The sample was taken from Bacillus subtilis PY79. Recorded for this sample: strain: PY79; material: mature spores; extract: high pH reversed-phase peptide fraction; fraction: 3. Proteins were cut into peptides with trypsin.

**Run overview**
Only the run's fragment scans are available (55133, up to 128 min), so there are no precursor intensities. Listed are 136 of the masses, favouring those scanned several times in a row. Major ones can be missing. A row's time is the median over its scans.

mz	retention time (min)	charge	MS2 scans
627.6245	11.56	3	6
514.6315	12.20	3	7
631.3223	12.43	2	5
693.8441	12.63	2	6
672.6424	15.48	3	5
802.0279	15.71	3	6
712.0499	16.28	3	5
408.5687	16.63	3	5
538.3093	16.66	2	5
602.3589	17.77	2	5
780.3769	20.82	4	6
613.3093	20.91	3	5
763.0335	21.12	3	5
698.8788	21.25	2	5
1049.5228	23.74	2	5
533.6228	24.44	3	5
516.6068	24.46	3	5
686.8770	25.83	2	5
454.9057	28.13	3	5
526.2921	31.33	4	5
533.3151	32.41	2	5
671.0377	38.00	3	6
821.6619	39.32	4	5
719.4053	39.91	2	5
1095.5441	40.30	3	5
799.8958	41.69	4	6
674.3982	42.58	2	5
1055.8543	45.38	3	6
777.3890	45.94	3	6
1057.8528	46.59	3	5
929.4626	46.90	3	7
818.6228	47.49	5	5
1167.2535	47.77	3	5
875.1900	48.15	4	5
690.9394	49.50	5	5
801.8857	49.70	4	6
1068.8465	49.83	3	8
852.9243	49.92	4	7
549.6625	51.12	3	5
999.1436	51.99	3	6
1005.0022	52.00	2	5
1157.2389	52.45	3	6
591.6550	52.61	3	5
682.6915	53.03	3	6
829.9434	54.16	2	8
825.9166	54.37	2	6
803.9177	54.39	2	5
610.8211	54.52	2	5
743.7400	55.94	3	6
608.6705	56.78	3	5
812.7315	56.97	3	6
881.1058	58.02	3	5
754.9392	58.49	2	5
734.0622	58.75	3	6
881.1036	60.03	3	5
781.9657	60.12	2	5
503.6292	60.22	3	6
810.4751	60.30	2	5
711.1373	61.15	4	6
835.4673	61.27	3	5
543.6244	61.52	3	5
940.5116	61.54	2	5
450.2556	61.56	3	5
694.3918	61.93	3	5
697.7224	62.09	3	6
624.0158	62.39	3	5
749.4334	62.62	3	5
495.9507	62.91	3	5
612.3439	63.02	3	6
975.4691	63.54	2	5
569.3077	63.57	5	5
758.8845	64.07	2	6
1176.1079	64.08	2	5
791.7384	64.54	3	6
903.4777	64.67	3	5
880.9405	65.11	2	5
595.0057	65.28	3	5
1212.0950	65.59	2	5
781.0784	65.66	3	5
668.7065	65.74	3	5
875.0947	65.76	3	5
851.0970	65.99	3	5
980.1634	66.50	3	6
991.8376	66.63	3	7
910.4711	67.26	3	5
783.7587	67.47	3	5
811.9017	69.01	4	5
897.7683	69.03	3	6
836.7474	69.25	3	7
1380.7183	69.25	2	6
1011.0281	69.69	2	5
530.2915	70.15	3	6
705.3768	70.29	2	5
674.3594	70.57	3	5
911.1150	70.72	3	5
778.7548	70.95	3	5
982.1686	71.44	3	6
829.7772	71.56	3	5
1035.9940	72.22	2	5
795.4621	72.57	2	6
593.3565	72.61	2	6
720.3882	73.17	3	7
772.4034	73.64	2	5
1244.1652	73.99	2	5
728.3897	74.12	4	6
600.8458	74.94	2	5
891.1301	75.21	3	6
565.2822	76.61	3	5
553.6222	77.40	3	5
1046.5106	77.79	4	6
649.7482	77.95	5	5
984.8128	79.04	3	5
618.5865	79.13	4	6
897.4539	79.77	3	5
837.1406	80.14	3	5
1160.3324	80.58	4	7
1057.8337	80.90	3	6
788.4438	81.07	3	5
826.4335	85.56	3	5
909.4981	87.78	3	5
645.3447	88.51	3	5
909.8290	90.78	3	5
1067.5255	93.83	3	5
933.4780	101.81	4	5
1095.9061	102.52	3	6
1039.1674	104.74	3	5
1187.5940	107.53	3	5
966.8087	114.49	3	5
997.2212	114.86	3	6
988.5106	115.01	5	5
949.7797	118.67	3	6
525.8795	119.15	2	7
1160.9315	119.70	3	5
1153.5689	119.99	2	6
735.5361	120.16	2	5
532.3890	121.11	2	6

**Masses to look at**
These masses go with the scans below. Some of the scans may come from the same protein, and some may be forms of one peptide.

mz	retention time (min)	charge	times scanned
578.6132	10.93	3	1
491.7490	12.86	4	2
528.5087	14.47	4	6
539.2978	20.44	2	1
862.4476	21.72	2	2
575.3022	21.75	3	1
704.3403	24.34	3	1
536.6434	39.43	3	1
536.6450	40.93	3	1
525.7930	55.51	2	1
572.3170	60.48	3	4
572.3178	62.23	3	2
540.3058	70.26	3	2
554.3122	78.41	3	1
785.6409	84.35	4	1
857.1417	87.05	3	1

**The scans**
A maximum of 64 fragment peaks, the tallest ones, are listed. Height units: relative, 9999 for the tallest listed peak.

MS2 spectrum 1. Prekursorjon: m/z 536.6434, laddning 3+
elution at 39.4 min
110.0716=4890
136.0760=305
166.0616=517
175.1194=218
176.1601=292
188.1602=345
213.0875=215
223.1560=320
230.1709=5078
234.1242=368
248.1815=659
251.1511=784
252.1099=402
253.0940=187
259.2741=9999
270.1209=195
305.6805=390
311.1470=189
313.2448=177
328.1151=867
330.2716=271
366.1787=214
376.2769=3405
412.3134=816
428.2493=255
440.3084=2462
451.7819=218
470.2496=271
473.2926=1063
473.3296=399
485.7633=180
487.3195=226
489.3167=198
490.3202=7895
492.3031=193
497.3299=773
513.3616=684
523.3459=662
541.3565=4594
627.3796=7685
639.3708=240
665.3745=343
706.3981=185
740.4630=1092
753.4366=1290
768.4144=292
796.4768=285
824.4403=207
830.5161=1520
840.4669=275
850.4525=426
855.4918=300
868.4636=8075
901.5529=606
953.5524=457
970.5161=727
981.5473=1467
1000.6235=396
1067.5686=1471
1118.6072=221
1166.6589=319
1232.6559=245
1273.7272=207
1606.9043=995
Peak identities: 376.28: y1 +K[+229.1629], 490.32: y2 +N, 627.38: y3 +H, 740.46: y4 +I, 855.49: y5 +D, 428.25: y5(2+), 970.52: y6 +N[+0.9840], 485.76: y6(2+), 1067.57: y7 +P, 440.31: b2 +[+229.1629]-PL, 541.36: b3 +T, 753.44: b5 +PN[+0.9840], 868.46: b6 +D, 981.55: b7 +I, 1118.61: b8 +H, 1232.66: b9 +N, 473.29: y2-NH3, 305.68: y3-NH3(2+), 523.35: b3-H2O, 850.45: b6-H2O, 412.31: a2, 513.36: a3, 840.47: a6, 953.55: a7, 213.09: internal PN[+0.9840], 223.16: internal IH-CO, 251.15: internal IH, 252.11: internal HN, 328.12: internal PN[+0.9840]D, 366.18: internal DIH, 110.07: immonium H, 230.17: whole tag
Assignment: [+229.1629]-PLTPN[+0.9840]DIHNK[+229.1629], probability 0.99

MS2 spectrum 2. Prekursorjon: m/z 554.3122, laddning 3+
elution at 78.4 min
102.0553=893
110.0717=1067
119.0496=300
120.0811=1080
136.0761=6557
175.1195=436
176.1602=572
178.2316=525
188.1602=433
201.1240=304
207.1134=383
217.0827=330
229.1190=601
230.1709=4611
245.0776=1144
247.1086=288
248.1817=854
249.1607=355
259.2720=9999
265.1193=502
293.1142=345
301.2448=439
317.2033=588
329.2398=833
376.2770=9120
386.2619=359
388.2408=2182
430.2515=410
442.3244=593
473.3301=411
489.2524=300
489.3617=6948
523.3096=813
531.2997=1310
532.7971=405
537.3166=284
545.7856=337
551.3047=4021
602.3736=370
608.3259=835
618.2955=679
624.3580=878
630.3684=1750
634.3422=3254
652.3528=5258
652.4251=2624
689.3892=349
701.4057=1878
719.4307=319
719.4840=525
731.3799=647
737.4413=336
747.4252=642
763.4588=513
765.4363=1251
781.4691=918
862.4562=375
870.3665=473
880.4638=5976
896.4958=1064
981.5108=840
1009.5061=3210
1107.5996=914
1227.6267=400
Peak identities: 376.28: y1 +K[+229.1629], 489.36: y2 +L, 652.43: y3 +Y, 781.47: y4 +E, 896.50: y5 +D, 317.20: b1 +[+229.1629]-S, 388.24: b2 +A, 551.30: b3 +Y, 652.35: b4 +T, 765.44: b5 +L, 880.46: b6 +D, 1009.51: b7 +E, 763.46: y4-H2O, 634.34: b4-H2O, 747.43: b5-H2O, 862.46: b6-H2O, 523.31: a3, 624.36: a4, 737.44: a5, 981.51: a7, 201.12: internal LD-CO, 217.08: internal DE-CO, 229.12: internal LD, 245.08: internal DE, 247.11: internal YT-H2O, 265.12: internal YT, 293.11: internal EY, 102.06: immonium E, 136.08: immonium Y, 230.17: whole tag
Assignment: [+229.1629]-SAYTLDEYLK[+229.1629], probability 0.99

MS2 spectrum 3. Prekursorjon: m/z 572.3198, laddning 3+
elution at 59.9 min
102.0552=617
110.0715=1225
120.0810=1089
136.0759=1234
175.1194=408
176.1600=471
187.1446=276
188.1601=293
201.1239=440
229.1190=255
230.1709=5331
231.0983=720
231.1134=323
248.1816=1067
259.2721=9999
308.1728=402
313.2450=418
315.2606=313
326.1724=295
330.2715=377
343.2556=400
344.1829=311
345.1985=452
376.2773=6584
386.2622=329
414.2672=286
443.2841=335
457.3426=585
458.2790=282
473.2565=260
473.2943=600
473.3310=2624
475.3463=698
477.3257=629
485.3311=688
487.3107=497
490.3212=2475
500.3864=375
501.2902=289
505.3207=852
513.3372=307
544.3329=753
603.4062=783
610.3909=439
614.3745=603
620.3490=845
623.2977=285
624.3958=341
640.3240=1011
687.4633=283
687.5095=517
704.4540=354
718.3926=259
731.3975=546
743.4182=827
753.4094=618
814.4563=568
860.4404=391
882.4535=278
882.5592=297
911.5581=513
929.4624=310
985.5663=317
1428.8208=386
Peak identities: 376.28: y1 +K[+229.1629], 490.32: y2 +N, 603.41: y3 +L, 704.45: y4 +T, 308.17: b3 +IGH, 640.32: b6 +FAN, 753.41: b7 +I, 882.45: b8 +E, 473.29: y2-NH3, 473.26: y6-NH3(2+), 623.30: b6-NH3, 326.17: internal ETL-H2O, 344.18: internal ETL, 102.06: immonium E, 110.07: immonium H, 120.08: immonium F, 230.17: whole tag
Assignment: IGHFANIEETLNK[+229.1629], probability 0.99

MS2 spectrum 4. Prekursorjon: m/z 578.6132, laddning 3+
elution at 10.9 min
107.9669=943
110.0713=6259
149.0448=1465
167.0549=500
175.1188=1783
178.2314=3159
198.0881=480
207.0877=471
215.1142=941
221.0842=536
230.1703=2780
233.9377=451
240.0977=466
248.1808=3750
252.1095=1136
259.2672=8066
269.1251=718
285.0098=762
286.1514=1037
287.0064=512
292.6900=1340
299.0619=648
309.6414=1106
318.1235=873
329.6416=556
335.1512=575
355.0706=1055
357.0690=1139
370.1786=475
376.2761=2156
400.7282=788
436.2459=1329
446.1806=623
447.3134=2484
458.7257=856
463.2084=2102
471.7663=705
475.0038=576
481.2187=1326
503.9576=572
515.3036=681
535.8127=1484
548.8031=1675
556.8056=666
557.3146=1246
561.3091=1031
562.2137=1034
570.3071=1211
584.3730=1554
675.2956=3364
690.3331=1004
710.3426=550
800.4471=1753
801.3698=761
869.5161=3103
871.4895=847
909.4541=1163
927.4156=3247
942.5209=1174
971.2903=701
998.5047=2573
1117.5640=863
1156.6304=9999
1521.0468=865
Peak identities: 175.12: y1 +R, 335.15: y2 +C[+57.0215], 463.21: y3 +Q, 690.33: y5 +LN, 252.11: b2 +HN, 481.22: b4 +TQ, 309.64: b5(2+) +H, 675.30: b6 +G, 458.73: b8(2+) +LQ, 318.12: y2-NH3, 446.18: y3-NH3, 801.37: y6-NH3, 329.64: b6-NH3(2+), 110.07: immonium H
Assignment: HNTQHGLQQLNQC[+57.0215]R, probability 0.99

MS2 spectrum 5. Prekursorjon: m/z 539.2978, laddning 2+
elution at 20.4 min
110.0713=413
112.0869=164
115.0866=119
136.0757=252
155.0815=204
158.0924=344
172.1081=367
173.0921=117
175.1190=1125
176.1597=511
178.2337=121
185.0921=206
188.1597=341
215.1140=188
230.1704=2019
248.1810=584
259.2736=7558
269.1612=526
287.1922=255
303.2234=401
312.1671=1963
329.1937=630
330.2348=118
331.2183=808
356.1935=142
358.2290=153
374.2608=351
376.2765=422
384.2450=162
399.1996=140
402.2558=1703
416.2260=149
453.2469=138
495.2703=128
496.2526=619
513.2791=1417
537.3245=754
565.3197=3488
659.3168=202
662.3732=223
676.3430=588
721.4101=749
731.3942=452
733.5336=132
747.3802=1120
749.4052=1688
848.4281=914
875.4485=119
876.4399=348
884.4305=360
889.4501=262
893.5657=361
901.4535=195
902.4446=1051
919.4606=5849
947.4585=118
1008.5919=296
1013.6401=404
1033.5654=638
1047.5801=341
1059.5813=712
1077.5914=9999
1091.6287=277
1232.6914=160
Peak identities: 175.12: y1 +R, 329.19: y3 +PG, 416.23: y4 +S, 513.28: y5 +P, 676.34: y6 +Y, 747.38: y7 +A, 331.22: b1 +[+229.1629]-T, 402.26: b2 +A, 565.32: b3 +Y, 662.37: b4 +P, 749.41: b5 +S, 158.09: y1-NH3, 215.11: y2-NH3, 312.17: y3-NH3, 399.20: y4-NH3, 495.27: y5-H2O, 496.25: y5-NH3, 659.32: y6-NH3, 384.25: b2-H2O, 731.39: b5-H2O, 303.22: a1, 374.26: a2, 537.32: a3, 721.41: a5, 1077.59: p, 112.09: immonium R-NH3, 136.08: immonium Y, 230.17: whole tag
Assignment: [+229.1629]-TAYPSPGR, probability 0.99

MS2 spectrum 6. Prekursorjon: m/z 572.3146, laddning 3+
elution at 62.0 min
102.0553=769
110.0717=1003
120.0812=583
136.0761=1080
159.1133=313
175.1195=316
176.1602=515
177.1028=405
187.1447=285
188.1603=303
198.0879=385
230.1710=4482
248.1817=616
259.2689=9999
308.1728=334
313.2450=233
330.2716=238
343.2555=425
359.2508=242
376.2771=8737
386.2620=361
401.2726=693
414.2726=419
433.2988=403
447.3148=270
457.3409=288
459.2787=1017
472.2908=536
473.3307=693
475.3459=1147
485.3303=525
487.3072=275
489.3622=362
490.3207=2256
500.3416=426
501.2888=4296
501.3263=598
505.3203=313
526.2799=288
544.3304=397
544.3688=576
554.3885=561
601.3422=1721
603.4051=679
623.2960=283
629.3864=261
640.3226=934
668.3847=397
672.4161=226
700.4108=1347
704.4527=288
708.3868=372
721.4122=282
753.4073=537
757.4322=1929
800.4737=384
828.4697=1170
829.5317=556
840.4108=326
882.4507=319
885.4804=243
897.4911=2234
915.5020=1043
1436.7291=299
Same precursor as scan 3, but 2 min later. The peaks in common include scan 3's b3, b6, b7, b8, y1, y2, y3 and y4.
Peak identities: 376.28: y1 +K[+229.1629], 490.32: y2 +N, 603.41: y3 +L, 704.45: y4 +T, 308.17: b3 +IGH, 526.28: b5 +FA, 640.32: b6 +N, 753.41: b7 +I, 882.45: b8 +E, 359.25: y1-NH3, 623.30: b6-NH3, 102.06: immonium E, 110.07: immonium H, 120.08: immonium F, 230.17: whole tag
Assignment: IGHFANIEETLNK[+229.1629], probability 0.99

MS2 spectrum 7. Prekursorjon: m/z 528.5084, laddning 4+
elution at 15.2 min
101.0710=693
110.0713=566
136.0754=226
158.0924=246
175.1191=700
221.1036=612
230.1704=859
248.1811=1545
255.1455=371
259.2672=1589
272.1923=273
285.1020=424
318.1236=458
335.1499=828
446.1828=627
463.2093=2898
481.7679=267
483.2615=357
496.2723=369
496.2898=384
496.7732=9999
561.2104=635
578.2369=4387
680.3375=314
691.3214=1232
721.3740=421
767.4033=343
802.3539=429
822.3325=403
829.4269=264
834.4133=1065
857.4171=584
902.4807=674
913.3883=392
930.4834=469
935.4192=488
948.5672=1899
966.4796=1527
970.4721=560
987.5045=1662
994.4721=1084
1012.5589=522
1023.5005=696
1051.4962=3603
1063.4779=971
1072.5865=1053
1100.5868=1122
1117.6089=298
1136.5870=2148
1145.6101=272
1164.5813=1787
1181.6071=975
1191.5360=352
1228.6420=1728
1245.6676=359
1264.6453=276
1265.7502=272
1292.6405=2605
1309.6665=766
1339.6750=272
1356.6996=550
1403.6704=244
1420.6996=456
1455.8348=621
Relative to scan 4, the neutral mass is about 377.19 Da heavier. The peaks in common include scan 4's y1, y2 and y3.
Peak identities: 175.12: y1 +R, 335.15: y2 +C[+57.0215], 463.21: y3 +Q, 578.24: y4 +N[+0.9840], 691.32: y5 +L, 857.42: b5, 994.47: b6 +H, 1051.50: b7 +G, 1164.58: b8 +L, 1292.64: b9 +Q, 1420.70: b10 +Q, 158.09: y1-NH3, 318.12: y2-NH3, 446.18: y3-NH3, 561.21: y4-NH3, 802.35: y6-NH3, 930.48: b6-CH4SO, 987.50: b7-CH4SO, 1100.59: b8-CH4SO, 1228.64: b9-CH4SO, 1356.70: b10-CH4SO, 1403.67: b10-NH3, 829.43: a5, 966.48: a6, 1023.50: a7, 1136.59: a8, 1264.65: a9, 101.07: immonium Q, 110.07: immonium H, 230.17: whole tag
Assignment: [+229.1629]-M[+15.9949]HNTQHGLQQLN[+0.9840]QC[+57.0215]R, probability 0.95

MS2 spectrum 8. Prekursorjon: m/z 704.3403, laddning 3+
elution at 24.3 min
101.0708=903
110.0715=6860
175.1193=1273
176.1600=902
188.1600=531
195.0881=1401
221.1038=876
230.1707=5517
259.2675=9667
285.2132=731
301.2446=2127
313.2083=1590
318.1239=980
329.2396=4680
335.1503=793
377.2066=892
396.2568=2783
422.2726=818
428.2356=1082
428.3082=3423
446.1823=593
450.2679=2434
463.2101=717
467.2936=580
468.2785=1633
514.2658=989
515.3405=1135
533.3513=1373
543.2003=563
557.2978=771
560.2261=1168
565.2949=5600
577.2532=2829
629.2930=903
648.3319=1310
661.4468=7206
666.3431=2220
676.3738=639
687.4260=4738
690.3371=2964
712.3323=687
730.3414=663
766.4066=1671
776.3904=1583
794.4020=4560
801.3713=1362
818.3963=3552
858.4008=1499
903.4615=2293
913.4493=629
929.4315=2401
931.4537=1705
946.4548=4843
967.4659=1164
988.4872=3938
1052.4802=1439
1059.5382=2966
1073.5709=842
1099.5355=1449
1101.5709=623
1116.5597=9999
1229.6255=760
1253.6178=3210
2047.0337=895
Same neutral mass as scan 7, in a different charge state, but 9 min later. A modification may sit on another residue here, which would move the fragments between the two sites. Shared peaks include that scan's y1, y2 and y3.
Peak identities: 175.12: y1 +R, 335.15: y2 +C[+57.0215], 463.21: y3 +Q, 577.25: y4 +N, 690.34: y5 +L, 818.40: y6 +Q, 946.45: y7 +Q, 1059.54: y8 +L, 1116.56: y9 +G, 1253.62: y10 +H, 377.21: b1 +[+229.1629]-M[+15.9949], 514.27: b2 +H, 629.29: b3 +N[+0.9840], 730.34: b4 +T, 858.40: b5 +Q, 1052.48: b7 +HG, 318.12: y2-NH3, 446.18: y3-NH3, 560.23: y4-NH3, 801.37: y6-NH3, 929.43: y7-NH3, 1099.54: y9-NH3, 450.27: b2-CH4SO, 565.29: b3-CH4SO, 666.34: b4-CH4SO, 712.33: b4-H2O, 794.40: b5-CH4SO, 988.49: b7-CH4SO, 1101.57: b8-CH4SO, 1229.63: b9-CH4SO, 101.07: immonium Q, 110.07: immonium H, 230.17: whole tag
Assignment: [+229.1629]-M[+15.9949]HN[+0.9840]TQHGLQQLNQC[+57.0215]R, probability 0.99

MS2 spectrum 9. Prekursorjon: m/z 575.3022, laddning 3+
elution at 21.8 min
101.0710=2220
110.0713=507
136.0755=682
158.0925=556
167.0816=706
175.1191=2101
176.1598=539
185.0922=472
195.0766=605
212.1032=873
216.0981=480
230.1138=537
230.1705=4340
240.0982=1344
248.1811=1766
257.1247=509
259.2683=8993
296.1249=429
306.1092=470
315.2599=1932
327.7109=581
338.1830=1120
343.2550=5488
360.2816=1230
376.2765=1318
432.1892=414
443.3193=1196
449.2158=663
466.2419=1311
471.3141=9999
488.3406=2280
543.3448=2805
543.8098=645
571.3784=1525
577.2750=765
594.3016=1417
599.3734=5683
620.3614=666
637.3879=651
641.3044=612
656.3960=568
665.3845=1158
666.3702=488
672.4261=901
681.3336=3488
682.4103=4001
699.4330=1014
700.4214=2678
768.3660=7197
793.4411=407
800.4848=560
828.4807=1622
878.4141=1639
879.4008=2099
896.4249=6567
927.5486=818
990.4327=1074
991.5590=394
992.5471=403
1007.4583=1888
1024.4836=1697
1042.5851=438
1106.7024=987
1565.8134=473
Peak identities: 175.12: y1 +R, 338.18: y2 +Y, 466.24: y3 +Q, 594.30: y4 +Q, 681.33: y5 +S, 768.37: y6 +S, 896.42: y7 +Q, 1024.48: y8 +Q, 343.26: b1 +[+229.1629]-I, 471.31: b2 +Q, 599.37: b3 +Q, 700.42: b4 +T, 828.48: b5 +Q, 158.09: y1-NH3, 449.22: y3-NH3, 577.28: y4-NH3, 878.41: y7-H2O, 879.40: y7-NH3, 1007.46: y8-NH3, 682.41: b4-H2O, 315.26: a1, 443.32: a2, 571.38: a3, 672.43: a4, 800.48: a5, 212.10: internal QT-H2O, 216.10: internal QS, 230.11: internal QT, 257.12: internal QQ, 101.07: immonium Q, 136.08: immonium Y, 230.17: whole tag
Assignment: [+229.1629]-IQQTQQSSQQYR, probability 0.99

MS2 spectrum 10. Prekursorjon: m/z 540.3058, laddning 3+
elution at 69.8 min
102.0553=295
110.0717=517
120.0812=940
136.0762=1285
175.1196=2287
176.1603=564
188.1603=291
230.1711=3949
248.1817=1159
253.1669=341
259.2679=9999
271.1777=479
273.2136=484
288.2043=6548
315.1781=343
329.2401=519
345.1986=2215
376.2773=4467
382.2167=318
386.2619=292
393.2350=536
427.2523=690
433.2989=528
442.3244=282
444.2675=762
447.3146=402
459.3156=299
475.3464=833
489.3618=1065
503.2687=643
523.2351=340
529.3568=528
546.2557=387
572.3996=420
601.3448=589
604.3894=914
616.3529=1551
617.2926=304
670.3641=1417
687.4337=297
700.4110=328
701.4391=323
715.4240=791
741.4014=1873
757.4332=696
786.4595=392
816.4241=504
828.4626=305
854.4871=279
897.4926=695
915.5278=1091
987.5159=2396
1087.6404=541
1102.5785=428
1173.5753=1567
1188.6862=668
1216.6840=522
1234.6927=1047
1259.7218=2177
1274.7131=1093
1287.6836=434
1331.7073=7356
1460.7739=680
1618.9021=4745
Peak identities: 376.28: y1 +K[+229.1629], 489.36: y2 +I, 345.20: b1 +[+229.1629]-D, 444.27: b2 +V, 670.36: b4 +PE, 741.40: b5 +A, 854.49: b6 +I, 572.40: y3-CH4SO, 701.44: y4-CH4SO, 102.06: immonium E, 230.17: whole tag
Assignment: [+229.1629]-DVPEAIEM[+15.9949]IK[+229.1629], probability 0.75

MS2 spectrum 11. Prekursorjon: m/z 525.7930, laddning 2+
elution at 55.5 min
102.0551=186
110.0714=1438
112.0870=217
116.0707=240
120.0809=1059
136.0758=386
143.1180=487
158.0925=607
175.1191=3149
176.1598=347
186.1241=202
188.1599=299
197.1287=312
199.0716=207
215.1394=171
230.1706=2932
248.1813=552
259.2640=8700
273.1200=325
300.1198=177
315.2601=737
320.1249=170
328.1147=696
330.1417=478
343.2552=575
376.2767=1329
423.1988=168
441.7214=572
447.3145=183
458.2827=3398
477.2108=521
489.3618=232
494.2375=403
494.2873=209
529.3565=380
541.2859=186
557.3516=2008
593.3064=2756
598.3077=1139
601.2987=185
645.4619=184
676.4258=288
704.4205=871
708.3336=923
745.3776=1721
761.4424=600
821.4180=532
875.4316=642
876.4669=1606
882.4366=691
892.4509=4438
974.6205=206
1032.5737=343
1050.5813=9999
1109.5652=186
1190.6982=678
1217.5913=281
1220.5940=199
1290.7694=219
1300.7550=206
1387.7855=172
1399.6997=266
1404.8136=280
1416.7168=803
Peak identities: 175.12: y1 +R, 494.24: y4 +FGD, 593.31: y5 +V, 708.33: y6 +D, 343.26: b1 +[+229.1629]-I, 458.28: b2 +D, 557.35: b3 +V, 704.42: b4 +F, 761.44: b5 +G, 876.47: b6 +D, 158.09: y1-NH3, 273.12: y2-NH3, 330.14: y3-NH3, 477.21: y4-NH3, 315.26: a1, 529.36: a3, 676.43: a4, 1050.58: p, 320.12: internal FGD, 112.09: immonium R-NH3, 120.08: immonium F, 230.17: whole tag
Assignment: [+229.1629]-IDVFGDR, probability 0.99

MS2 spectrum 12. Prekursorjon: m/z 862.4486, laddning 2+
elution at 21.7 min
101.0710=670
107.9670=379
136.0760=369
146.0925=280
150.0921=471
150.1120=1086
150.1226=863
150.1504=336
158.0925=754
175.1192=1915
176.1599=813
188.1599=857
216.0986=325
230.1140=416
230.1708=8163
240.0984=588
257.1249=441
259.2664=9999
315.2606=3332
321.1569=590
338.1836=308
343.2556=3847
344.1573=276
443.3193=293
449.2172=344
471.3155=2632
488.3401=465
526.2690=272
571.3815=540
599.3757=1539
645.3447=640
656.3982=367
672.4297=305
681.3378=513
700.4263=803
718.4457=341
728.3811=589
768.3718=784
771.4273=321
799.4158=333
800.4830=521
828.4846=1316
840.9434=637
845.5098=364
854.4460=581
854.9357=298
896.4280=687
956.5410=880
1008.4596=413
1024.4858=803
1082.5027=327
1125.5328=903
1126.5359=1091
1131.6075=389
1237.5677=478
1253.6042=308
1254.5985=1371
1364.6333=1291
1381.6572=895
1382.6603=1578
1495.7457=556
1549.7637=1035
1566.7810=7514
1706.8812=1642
The same neutral mass as scan 9, in a different charge state and at about the same time. The peaks in common include scan 9's b4, b5, y1, y2, y5, y6, y7 and y8.
Peak identities: 175.12: y1 +R, 338.18: y2 +Y, 681.34: y5 +SQQ, 768.37: y6 +S, 896.43: y7 +Q, 1024.49: y8 +Q, 1125.53: y9 +T, 1253.60: y10 +Q, 1381.66: y11 +Q, 343.26: b1 +[+229.1629]-I, 471.32: b2 +Q, 599.38: b3 +Q, 700.43: b4 +T, 828.48: b5 +Q, 956.54: b6 +Q, 158.09: y1-NH3, 321.16: y2-NH3, 449.22: y3-NH3, 1364.63: y11-NH3, 315.26: a1, 443.32: a2, 571.38: a3, 672.43: a4, 800.48: a5, 344.16: internal QQS, 101.07: immonium Q, 136.08: immonium Y, 230.17: whole tag, 1126.54: y9 M+1
Assignment: [+229.1629]-IQQTQQSSQQYR, probability 0.99

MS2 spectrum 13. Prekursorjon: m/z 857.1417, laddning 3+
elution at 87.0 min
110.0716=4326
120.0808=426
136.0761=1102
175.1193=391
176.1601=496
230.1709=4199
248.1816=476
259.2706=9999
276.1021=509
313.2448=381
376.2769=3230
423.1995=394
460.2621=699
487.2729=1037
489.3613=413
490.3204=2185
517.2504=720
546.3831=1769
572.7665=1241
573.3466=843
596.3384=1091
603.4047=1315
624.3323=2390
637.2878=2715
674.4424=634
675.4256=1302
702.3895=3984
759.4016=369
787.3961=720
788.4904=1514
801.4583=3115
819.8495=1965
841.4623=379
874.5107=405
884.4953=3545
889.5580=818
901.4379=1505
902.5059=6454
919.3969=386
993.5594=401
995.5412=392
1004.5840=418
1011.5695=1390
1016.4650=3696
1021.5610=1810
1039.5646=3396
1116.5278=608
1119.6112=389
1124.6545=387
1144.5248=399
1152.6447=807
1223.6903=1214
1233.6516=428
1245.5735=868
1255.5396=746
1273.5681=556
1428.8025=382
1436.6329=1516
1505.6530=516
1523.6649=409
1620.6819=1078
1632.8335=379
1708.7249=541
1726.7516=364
Peak identities: 376.28: y1 +K[+229.1629], 489.36: y2 +L, 546.38: y3 +G, 675.43: y4 +E, 889.56: y6 +TI, 1004.58: y7 +D, 1119.61: y8 +D, 1233.65: y9 +N, 460.26: b2 +[+229.1629]-TE, 573.35: b3 +L, 702.39: b4 +E, 801.46: b5 +V, 902.51: b6 +T, 1039.56: b7 +H, 1152.64: b8 +I, 1223.69: b9 +A, 884.50: b6-H2O, 1021.56: b7-H2O, 874.51: a6, 1011.57: a7, 1124.65: a8, 110.07: immonium H, 230.17: whole tag
Assignment: [+229.1629]-TELEVTHIAINDDTIEGLK[+229.1629], probability 0.99
Likely interfering peptide: [+229.1629]-QEHYNDQEYSDAQM[+15.9949]QLEDAVNALNK[+229.1629] [z=4] - 487.27: b2, 490.32: y2, 603.40: y3, 624.33: b3, 674.44: y4, 787.40: b4, 788.49: y5, 901.44: b5, 1016.47: b6, 1144.52: b7, 1273.57: b8, 1436.63: b9, 1523.66: b10

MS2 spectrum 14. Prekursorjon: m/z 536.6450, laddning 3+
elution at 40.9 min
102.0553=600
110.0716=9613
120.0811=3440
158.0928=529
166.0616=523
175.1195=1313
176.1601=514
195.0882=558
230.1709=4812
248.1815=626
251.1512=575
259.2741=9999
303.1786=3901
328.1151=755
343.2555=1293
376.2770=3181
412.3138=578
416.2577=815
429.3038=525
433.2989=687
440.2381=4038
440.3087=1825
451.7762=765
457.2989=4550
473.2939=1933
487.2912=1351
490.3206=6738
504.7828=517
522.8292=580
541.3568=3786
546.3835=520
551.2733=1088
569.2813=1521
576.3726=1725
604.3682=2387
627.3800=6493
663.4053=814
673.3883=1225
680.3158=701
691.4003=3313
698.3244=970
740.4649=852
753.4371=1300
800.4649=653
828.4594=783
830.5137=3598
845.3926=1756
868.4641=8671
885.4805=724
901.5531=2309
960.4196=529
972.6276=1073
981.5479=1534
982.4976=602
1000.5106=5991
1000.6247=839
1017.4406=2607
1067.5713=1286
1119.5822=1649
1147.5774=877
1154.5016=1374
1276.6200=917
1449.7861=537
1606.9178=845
Same precursor as scan 1. Shared peaks include scan 1's b5, b6, b7, y1, y2, y3, y4 and y7.
Peak identities: 376.28: y1 +K[+229.1629], 490.32: y2 +N, 627.38: y3 +H, 740.46: y4 +I, 1067.57: y7 +PN[+0.9840]D, 440.31: b2 +[+229.1629]-PL, 541.36: b3 +T, 753.44: b5 +PN[+0.9840], 868.46: b6 +D, 981.55: b7 +I, 473.29: y2-NH3, 412.31: a2, 328.12: internal PN[+0.9840]D, 110.07: immonium H, 230.17: whole tag
Assignment: [+229.1629]-PLTPN[+0.9840]DIHNK[+229.1629], probability 0.95

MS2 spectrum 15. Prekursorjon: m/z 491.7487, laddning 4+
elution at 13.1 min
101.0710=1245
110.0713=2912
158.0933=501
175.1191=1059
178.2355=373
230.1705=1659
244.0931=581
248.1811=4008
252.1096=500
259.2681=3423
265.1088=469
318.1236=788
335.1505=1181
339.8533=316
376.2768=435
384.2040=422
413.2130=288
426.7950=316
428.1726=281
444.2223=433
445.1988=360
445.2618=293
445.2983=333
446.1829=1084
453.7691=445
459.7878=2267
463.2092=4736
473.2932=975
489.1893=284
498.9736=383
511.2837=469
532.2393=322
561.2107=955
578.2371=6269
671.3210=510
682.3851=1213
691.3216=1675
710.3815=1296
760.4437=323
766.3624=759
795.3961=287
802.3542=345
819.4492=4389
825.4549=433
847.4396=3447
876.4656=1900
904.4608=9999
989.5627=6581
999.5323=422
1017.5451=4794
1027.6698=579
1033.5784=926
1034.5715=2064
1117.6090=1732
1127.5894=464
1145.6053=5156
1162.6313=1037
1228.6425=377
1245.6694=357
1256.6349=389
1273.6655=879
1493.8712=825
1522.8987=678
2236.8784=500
Against scan 4, the neutral mass is about 230.15 Da heavier. Shared peaks include that scan's y1, y2 and y3.
Peak identities: 175.12: y1 +R, 335.15: y2 +C[+57.0215], 463.21: y3 +Q, 578.24: y4 +N[+0.9840], 691.32: y5 +L, 710.38: b4, 847.44: b5 +H, 904.46: b6 +G, 1017.55: b7 +L, 339.85: b7(3+), 1145.61: b8 +Q, 1273.67: b9 +Q, 158.09: y1-NH3, 318.12: y2-NH3, 445.20: y3-H2O, 446.18: y3-NH3, 561.21: y4-NH3, 802.35: y6-NH3, 444.22: b6-NH3(2+), 999.53: b7-H2O, 1127.59: b8-H2O, 1256.63: b9-NH3, 682.39: a4, 819.45: a5, 876.47: a6, 1117.61: a8, 1245.67: a9, 244.09: internal N[+0.9840]Q, 101.07: immonium Q, 110.07: immonium H, 230.17: whole tag
Assignment: [+229.1629]-HNTQHGLQQLN[+0.9840]QC[+57.0215]R, probability 0.99

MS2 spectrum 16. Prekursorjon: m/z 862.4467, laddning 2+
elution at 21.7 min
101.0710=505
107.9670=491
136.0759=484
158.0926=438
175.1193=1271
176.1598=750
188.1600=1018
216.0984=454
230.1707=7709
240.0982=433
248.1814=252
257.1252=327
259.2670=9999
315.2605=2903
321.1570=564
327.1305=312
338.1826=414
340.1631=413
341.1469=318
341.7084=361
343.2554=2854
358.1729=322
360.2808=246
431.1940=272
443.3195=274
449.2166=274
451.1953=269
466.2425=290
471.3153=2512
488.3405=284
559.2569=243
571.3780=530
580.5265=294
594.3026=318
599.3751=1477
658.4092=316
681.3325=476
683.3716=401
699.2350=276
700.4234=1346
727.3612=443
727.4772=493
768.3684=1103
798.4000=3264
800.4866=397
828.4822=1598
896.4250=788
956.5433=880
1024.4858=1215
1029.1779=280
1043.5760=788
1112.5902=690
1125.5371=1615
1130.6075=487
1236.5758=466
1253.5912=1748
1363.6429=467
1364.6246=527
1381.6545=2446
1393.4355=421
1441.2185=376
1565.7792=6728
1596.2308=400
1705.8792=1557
The same precursor as scan 12 and at about the same time. Recurring here: scan 12's y2, y5, y6, y7, y8, y9, y10 and y11.
Peak identities: 175.12: y1 +R, 338.18: y2 +Y, 466.24: y3 +Q, 594.30: y4 +Q, 681.33: y5 +S, 768.37: y6 +S, 896.43: y7 +Q, 1024.49: y8 +Q, 1125.54: y9 +T, 1253.59: y10 +Q, 1381.65: y11 +Q, 343.26: b1 +[+229.1629]-I, 471.32: b2 +Q, 599.38: b3 +Q, 700.42: b4 +T, 828.48: b5 +Q, 956.54: b6 +Q, 1043.58: b7 +S, 1130.61: b8 +S, 158.09: y1-NH3, 321.16: y2-NH3, 449.22: y3-NH3, 1236.58: y10-NH3, 1363.64: y11-H2O, 1364.62: y11-NH3, 1112.59: b8-H2O, 315.26: a1, 443.32: a2, 571.38: a3, 800.49: a5, 216.10: internal QS, 257.13: internal QQ, 340.16: internal QQT-H2O, 358.17: internal QQT, 431.19: internal QQSS, 101.07: immonium Q, 136.08: immonium Y, 230.17: whole tag
Assignment: [+229.1629]-IQQTQQSSQQYR, probability 0.99

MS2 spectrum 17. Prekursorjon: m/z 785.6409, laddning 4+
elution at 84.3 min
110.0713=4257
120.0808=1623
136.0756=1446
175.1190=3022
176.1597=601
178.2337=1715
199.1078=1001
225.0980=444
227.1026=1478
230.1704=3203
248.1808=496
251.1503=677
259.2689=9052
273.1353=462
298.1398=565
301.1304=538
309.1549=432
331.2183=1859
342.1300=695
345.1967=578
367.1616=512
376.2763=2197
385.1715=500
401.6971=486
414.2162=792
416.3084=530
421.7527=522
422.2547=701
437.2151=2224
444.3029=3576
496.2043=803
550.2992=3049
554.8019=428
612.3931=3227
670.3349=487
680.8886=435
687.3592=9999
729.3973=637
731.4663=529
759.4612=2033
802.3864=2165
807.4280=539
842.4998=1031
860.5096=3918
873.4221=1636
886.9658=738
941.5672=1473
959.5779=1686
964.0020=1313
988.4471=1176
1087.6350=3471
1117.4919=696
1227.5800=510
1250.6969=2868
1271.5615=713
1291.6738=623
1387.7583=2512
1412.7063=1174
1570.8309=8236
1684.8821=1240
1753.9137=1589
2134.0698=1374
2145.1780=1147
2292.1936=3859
Peak identities: 175.12: y1 +R, 437.22: y3 +FD, 550.30: y4 +L, 687.36: y5 +H, 802.39: y6 +N[+0.9840], 401.70: y6(2+), 873.42: y7 +A, 988.45: y8 +D, 1117.49: y9 +E, 1271.56: y11 +GP, 331.22: b1 +[+229.1629]-T, 444.30: b2 +L, 612.39: b4 +PA, 759.46: b5 +F, 860.51: b6 +T, 959.58: b7 +V, 1087.64: b8 +Q, 1250.70: b9 +Y, 1387.76: b10 +H, 807.43: b12(2+) +PE, 1684.88: b13 +A, 670.33: y5-NH3, 842.50: b6-H2O, 941.57: b7-H2O, 1753.91: b14-H2O, 2134.07: b18-H2O, 416.31: a2, 731.47: a5, 199.11: internal PE-CO, 227.10: internal PE, 251.15: internal HL, 273.14: internal YH-CO, 298.14: internal PEA, 301.13: internal YH, 342.13: internal PED, 385.17: internal PEAS, 496.20: internal PGPED, 110.07: immonium H, 120.08: immonium F, 136.08: immonium Y, 230.17: whole tag
Assignment: [+229.1629]-TLPAFTVQYHPEASPGPEDAN[+0.9840]HLFDR, probability 0.99

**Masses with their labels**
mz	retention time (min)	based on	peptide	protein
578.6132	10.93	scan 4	HNTQHGLQQLNQC[+57.0215]R	yxeD
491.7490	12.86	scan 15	[+229.1629]-HNTQHGLQQLN[+0.9840]QC[+57.0215]R	yxeD
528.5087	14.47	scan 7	[+229.1629]-M[+15.9949]HNTQHGLQQLN[+0.9840]QC[+57.0215]R	yxeD
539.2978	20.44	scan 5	[+229.1629]-TAYPSPGR	pyrAA
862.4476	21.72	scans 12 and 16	[+229.1629]-IQQTQQSSQQYR	yxeD
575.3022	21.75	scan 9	[+229.1629]-IQQTQQSSQQYR	yxeD
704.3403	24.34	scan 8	[+229.1629]-M[+15.9949]HN[+0.9840]TQHGLQQLNQC[+57.0215]R	yxeD
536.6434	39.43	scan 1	[+229.1629]-PLTPN[+0.9840]DIHNK[+229.1629]	divIVA
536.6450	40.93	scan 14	[+229.1629]-PLTPN[+0.9840]DIHNK[+229.1629]	divIVA
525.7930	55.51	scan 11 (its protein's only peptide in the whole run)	[+229.1629]-IDVFGDR	ytlP (rests on one peptide)
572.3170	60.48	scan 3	IGHFANIEETLNK[+229.1629]	divIVA
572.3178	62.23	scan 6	IGHFANIEETLNK[+229.1629]	divIVA
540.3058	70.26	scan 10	[+229.1629]-DVPEAIEM[+15.9949]IK[+229.1629] (uncertain)	pyrAA, if the peptide is right
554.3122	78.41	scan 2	[+229.1629]-SAYTLDEYLK[+229.1629]	pyrAA
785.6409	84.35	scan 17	[+229.1629]-TLPAFTVQYHPEASPGPEDAN[+0.9840]HLFDR	pyrAA
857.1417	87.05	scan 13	[+229.1629]-TELEVTHIAINDDTIEGLK[+229.1629]	pyrAA

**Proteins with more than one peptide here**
- Scans 1, 3, 6 and 14: 2 peptides of Septum site-determining protein DivIVA (divIVA, P71021). These scans cover residues 2-11 and 57-69 of its 164 residues.
- Scans 2, 5, 13 and 17: 4 peptides of Carbamoyl phosphate synthase pyrimidine-specific small chain (pyrAA, P25993). These scans cover residues 92-101, 161-168, 299-317 and 320-345 of its 364 residues. Scan 10 may belong here too.
- Scans 4, 7, 8, 9, 12, 15 and 16: 3 peptides of Uncharacterized protein YxeD (yxeD, P54943). These scans cover residues 1-15 and 22-33 of its 117 residues.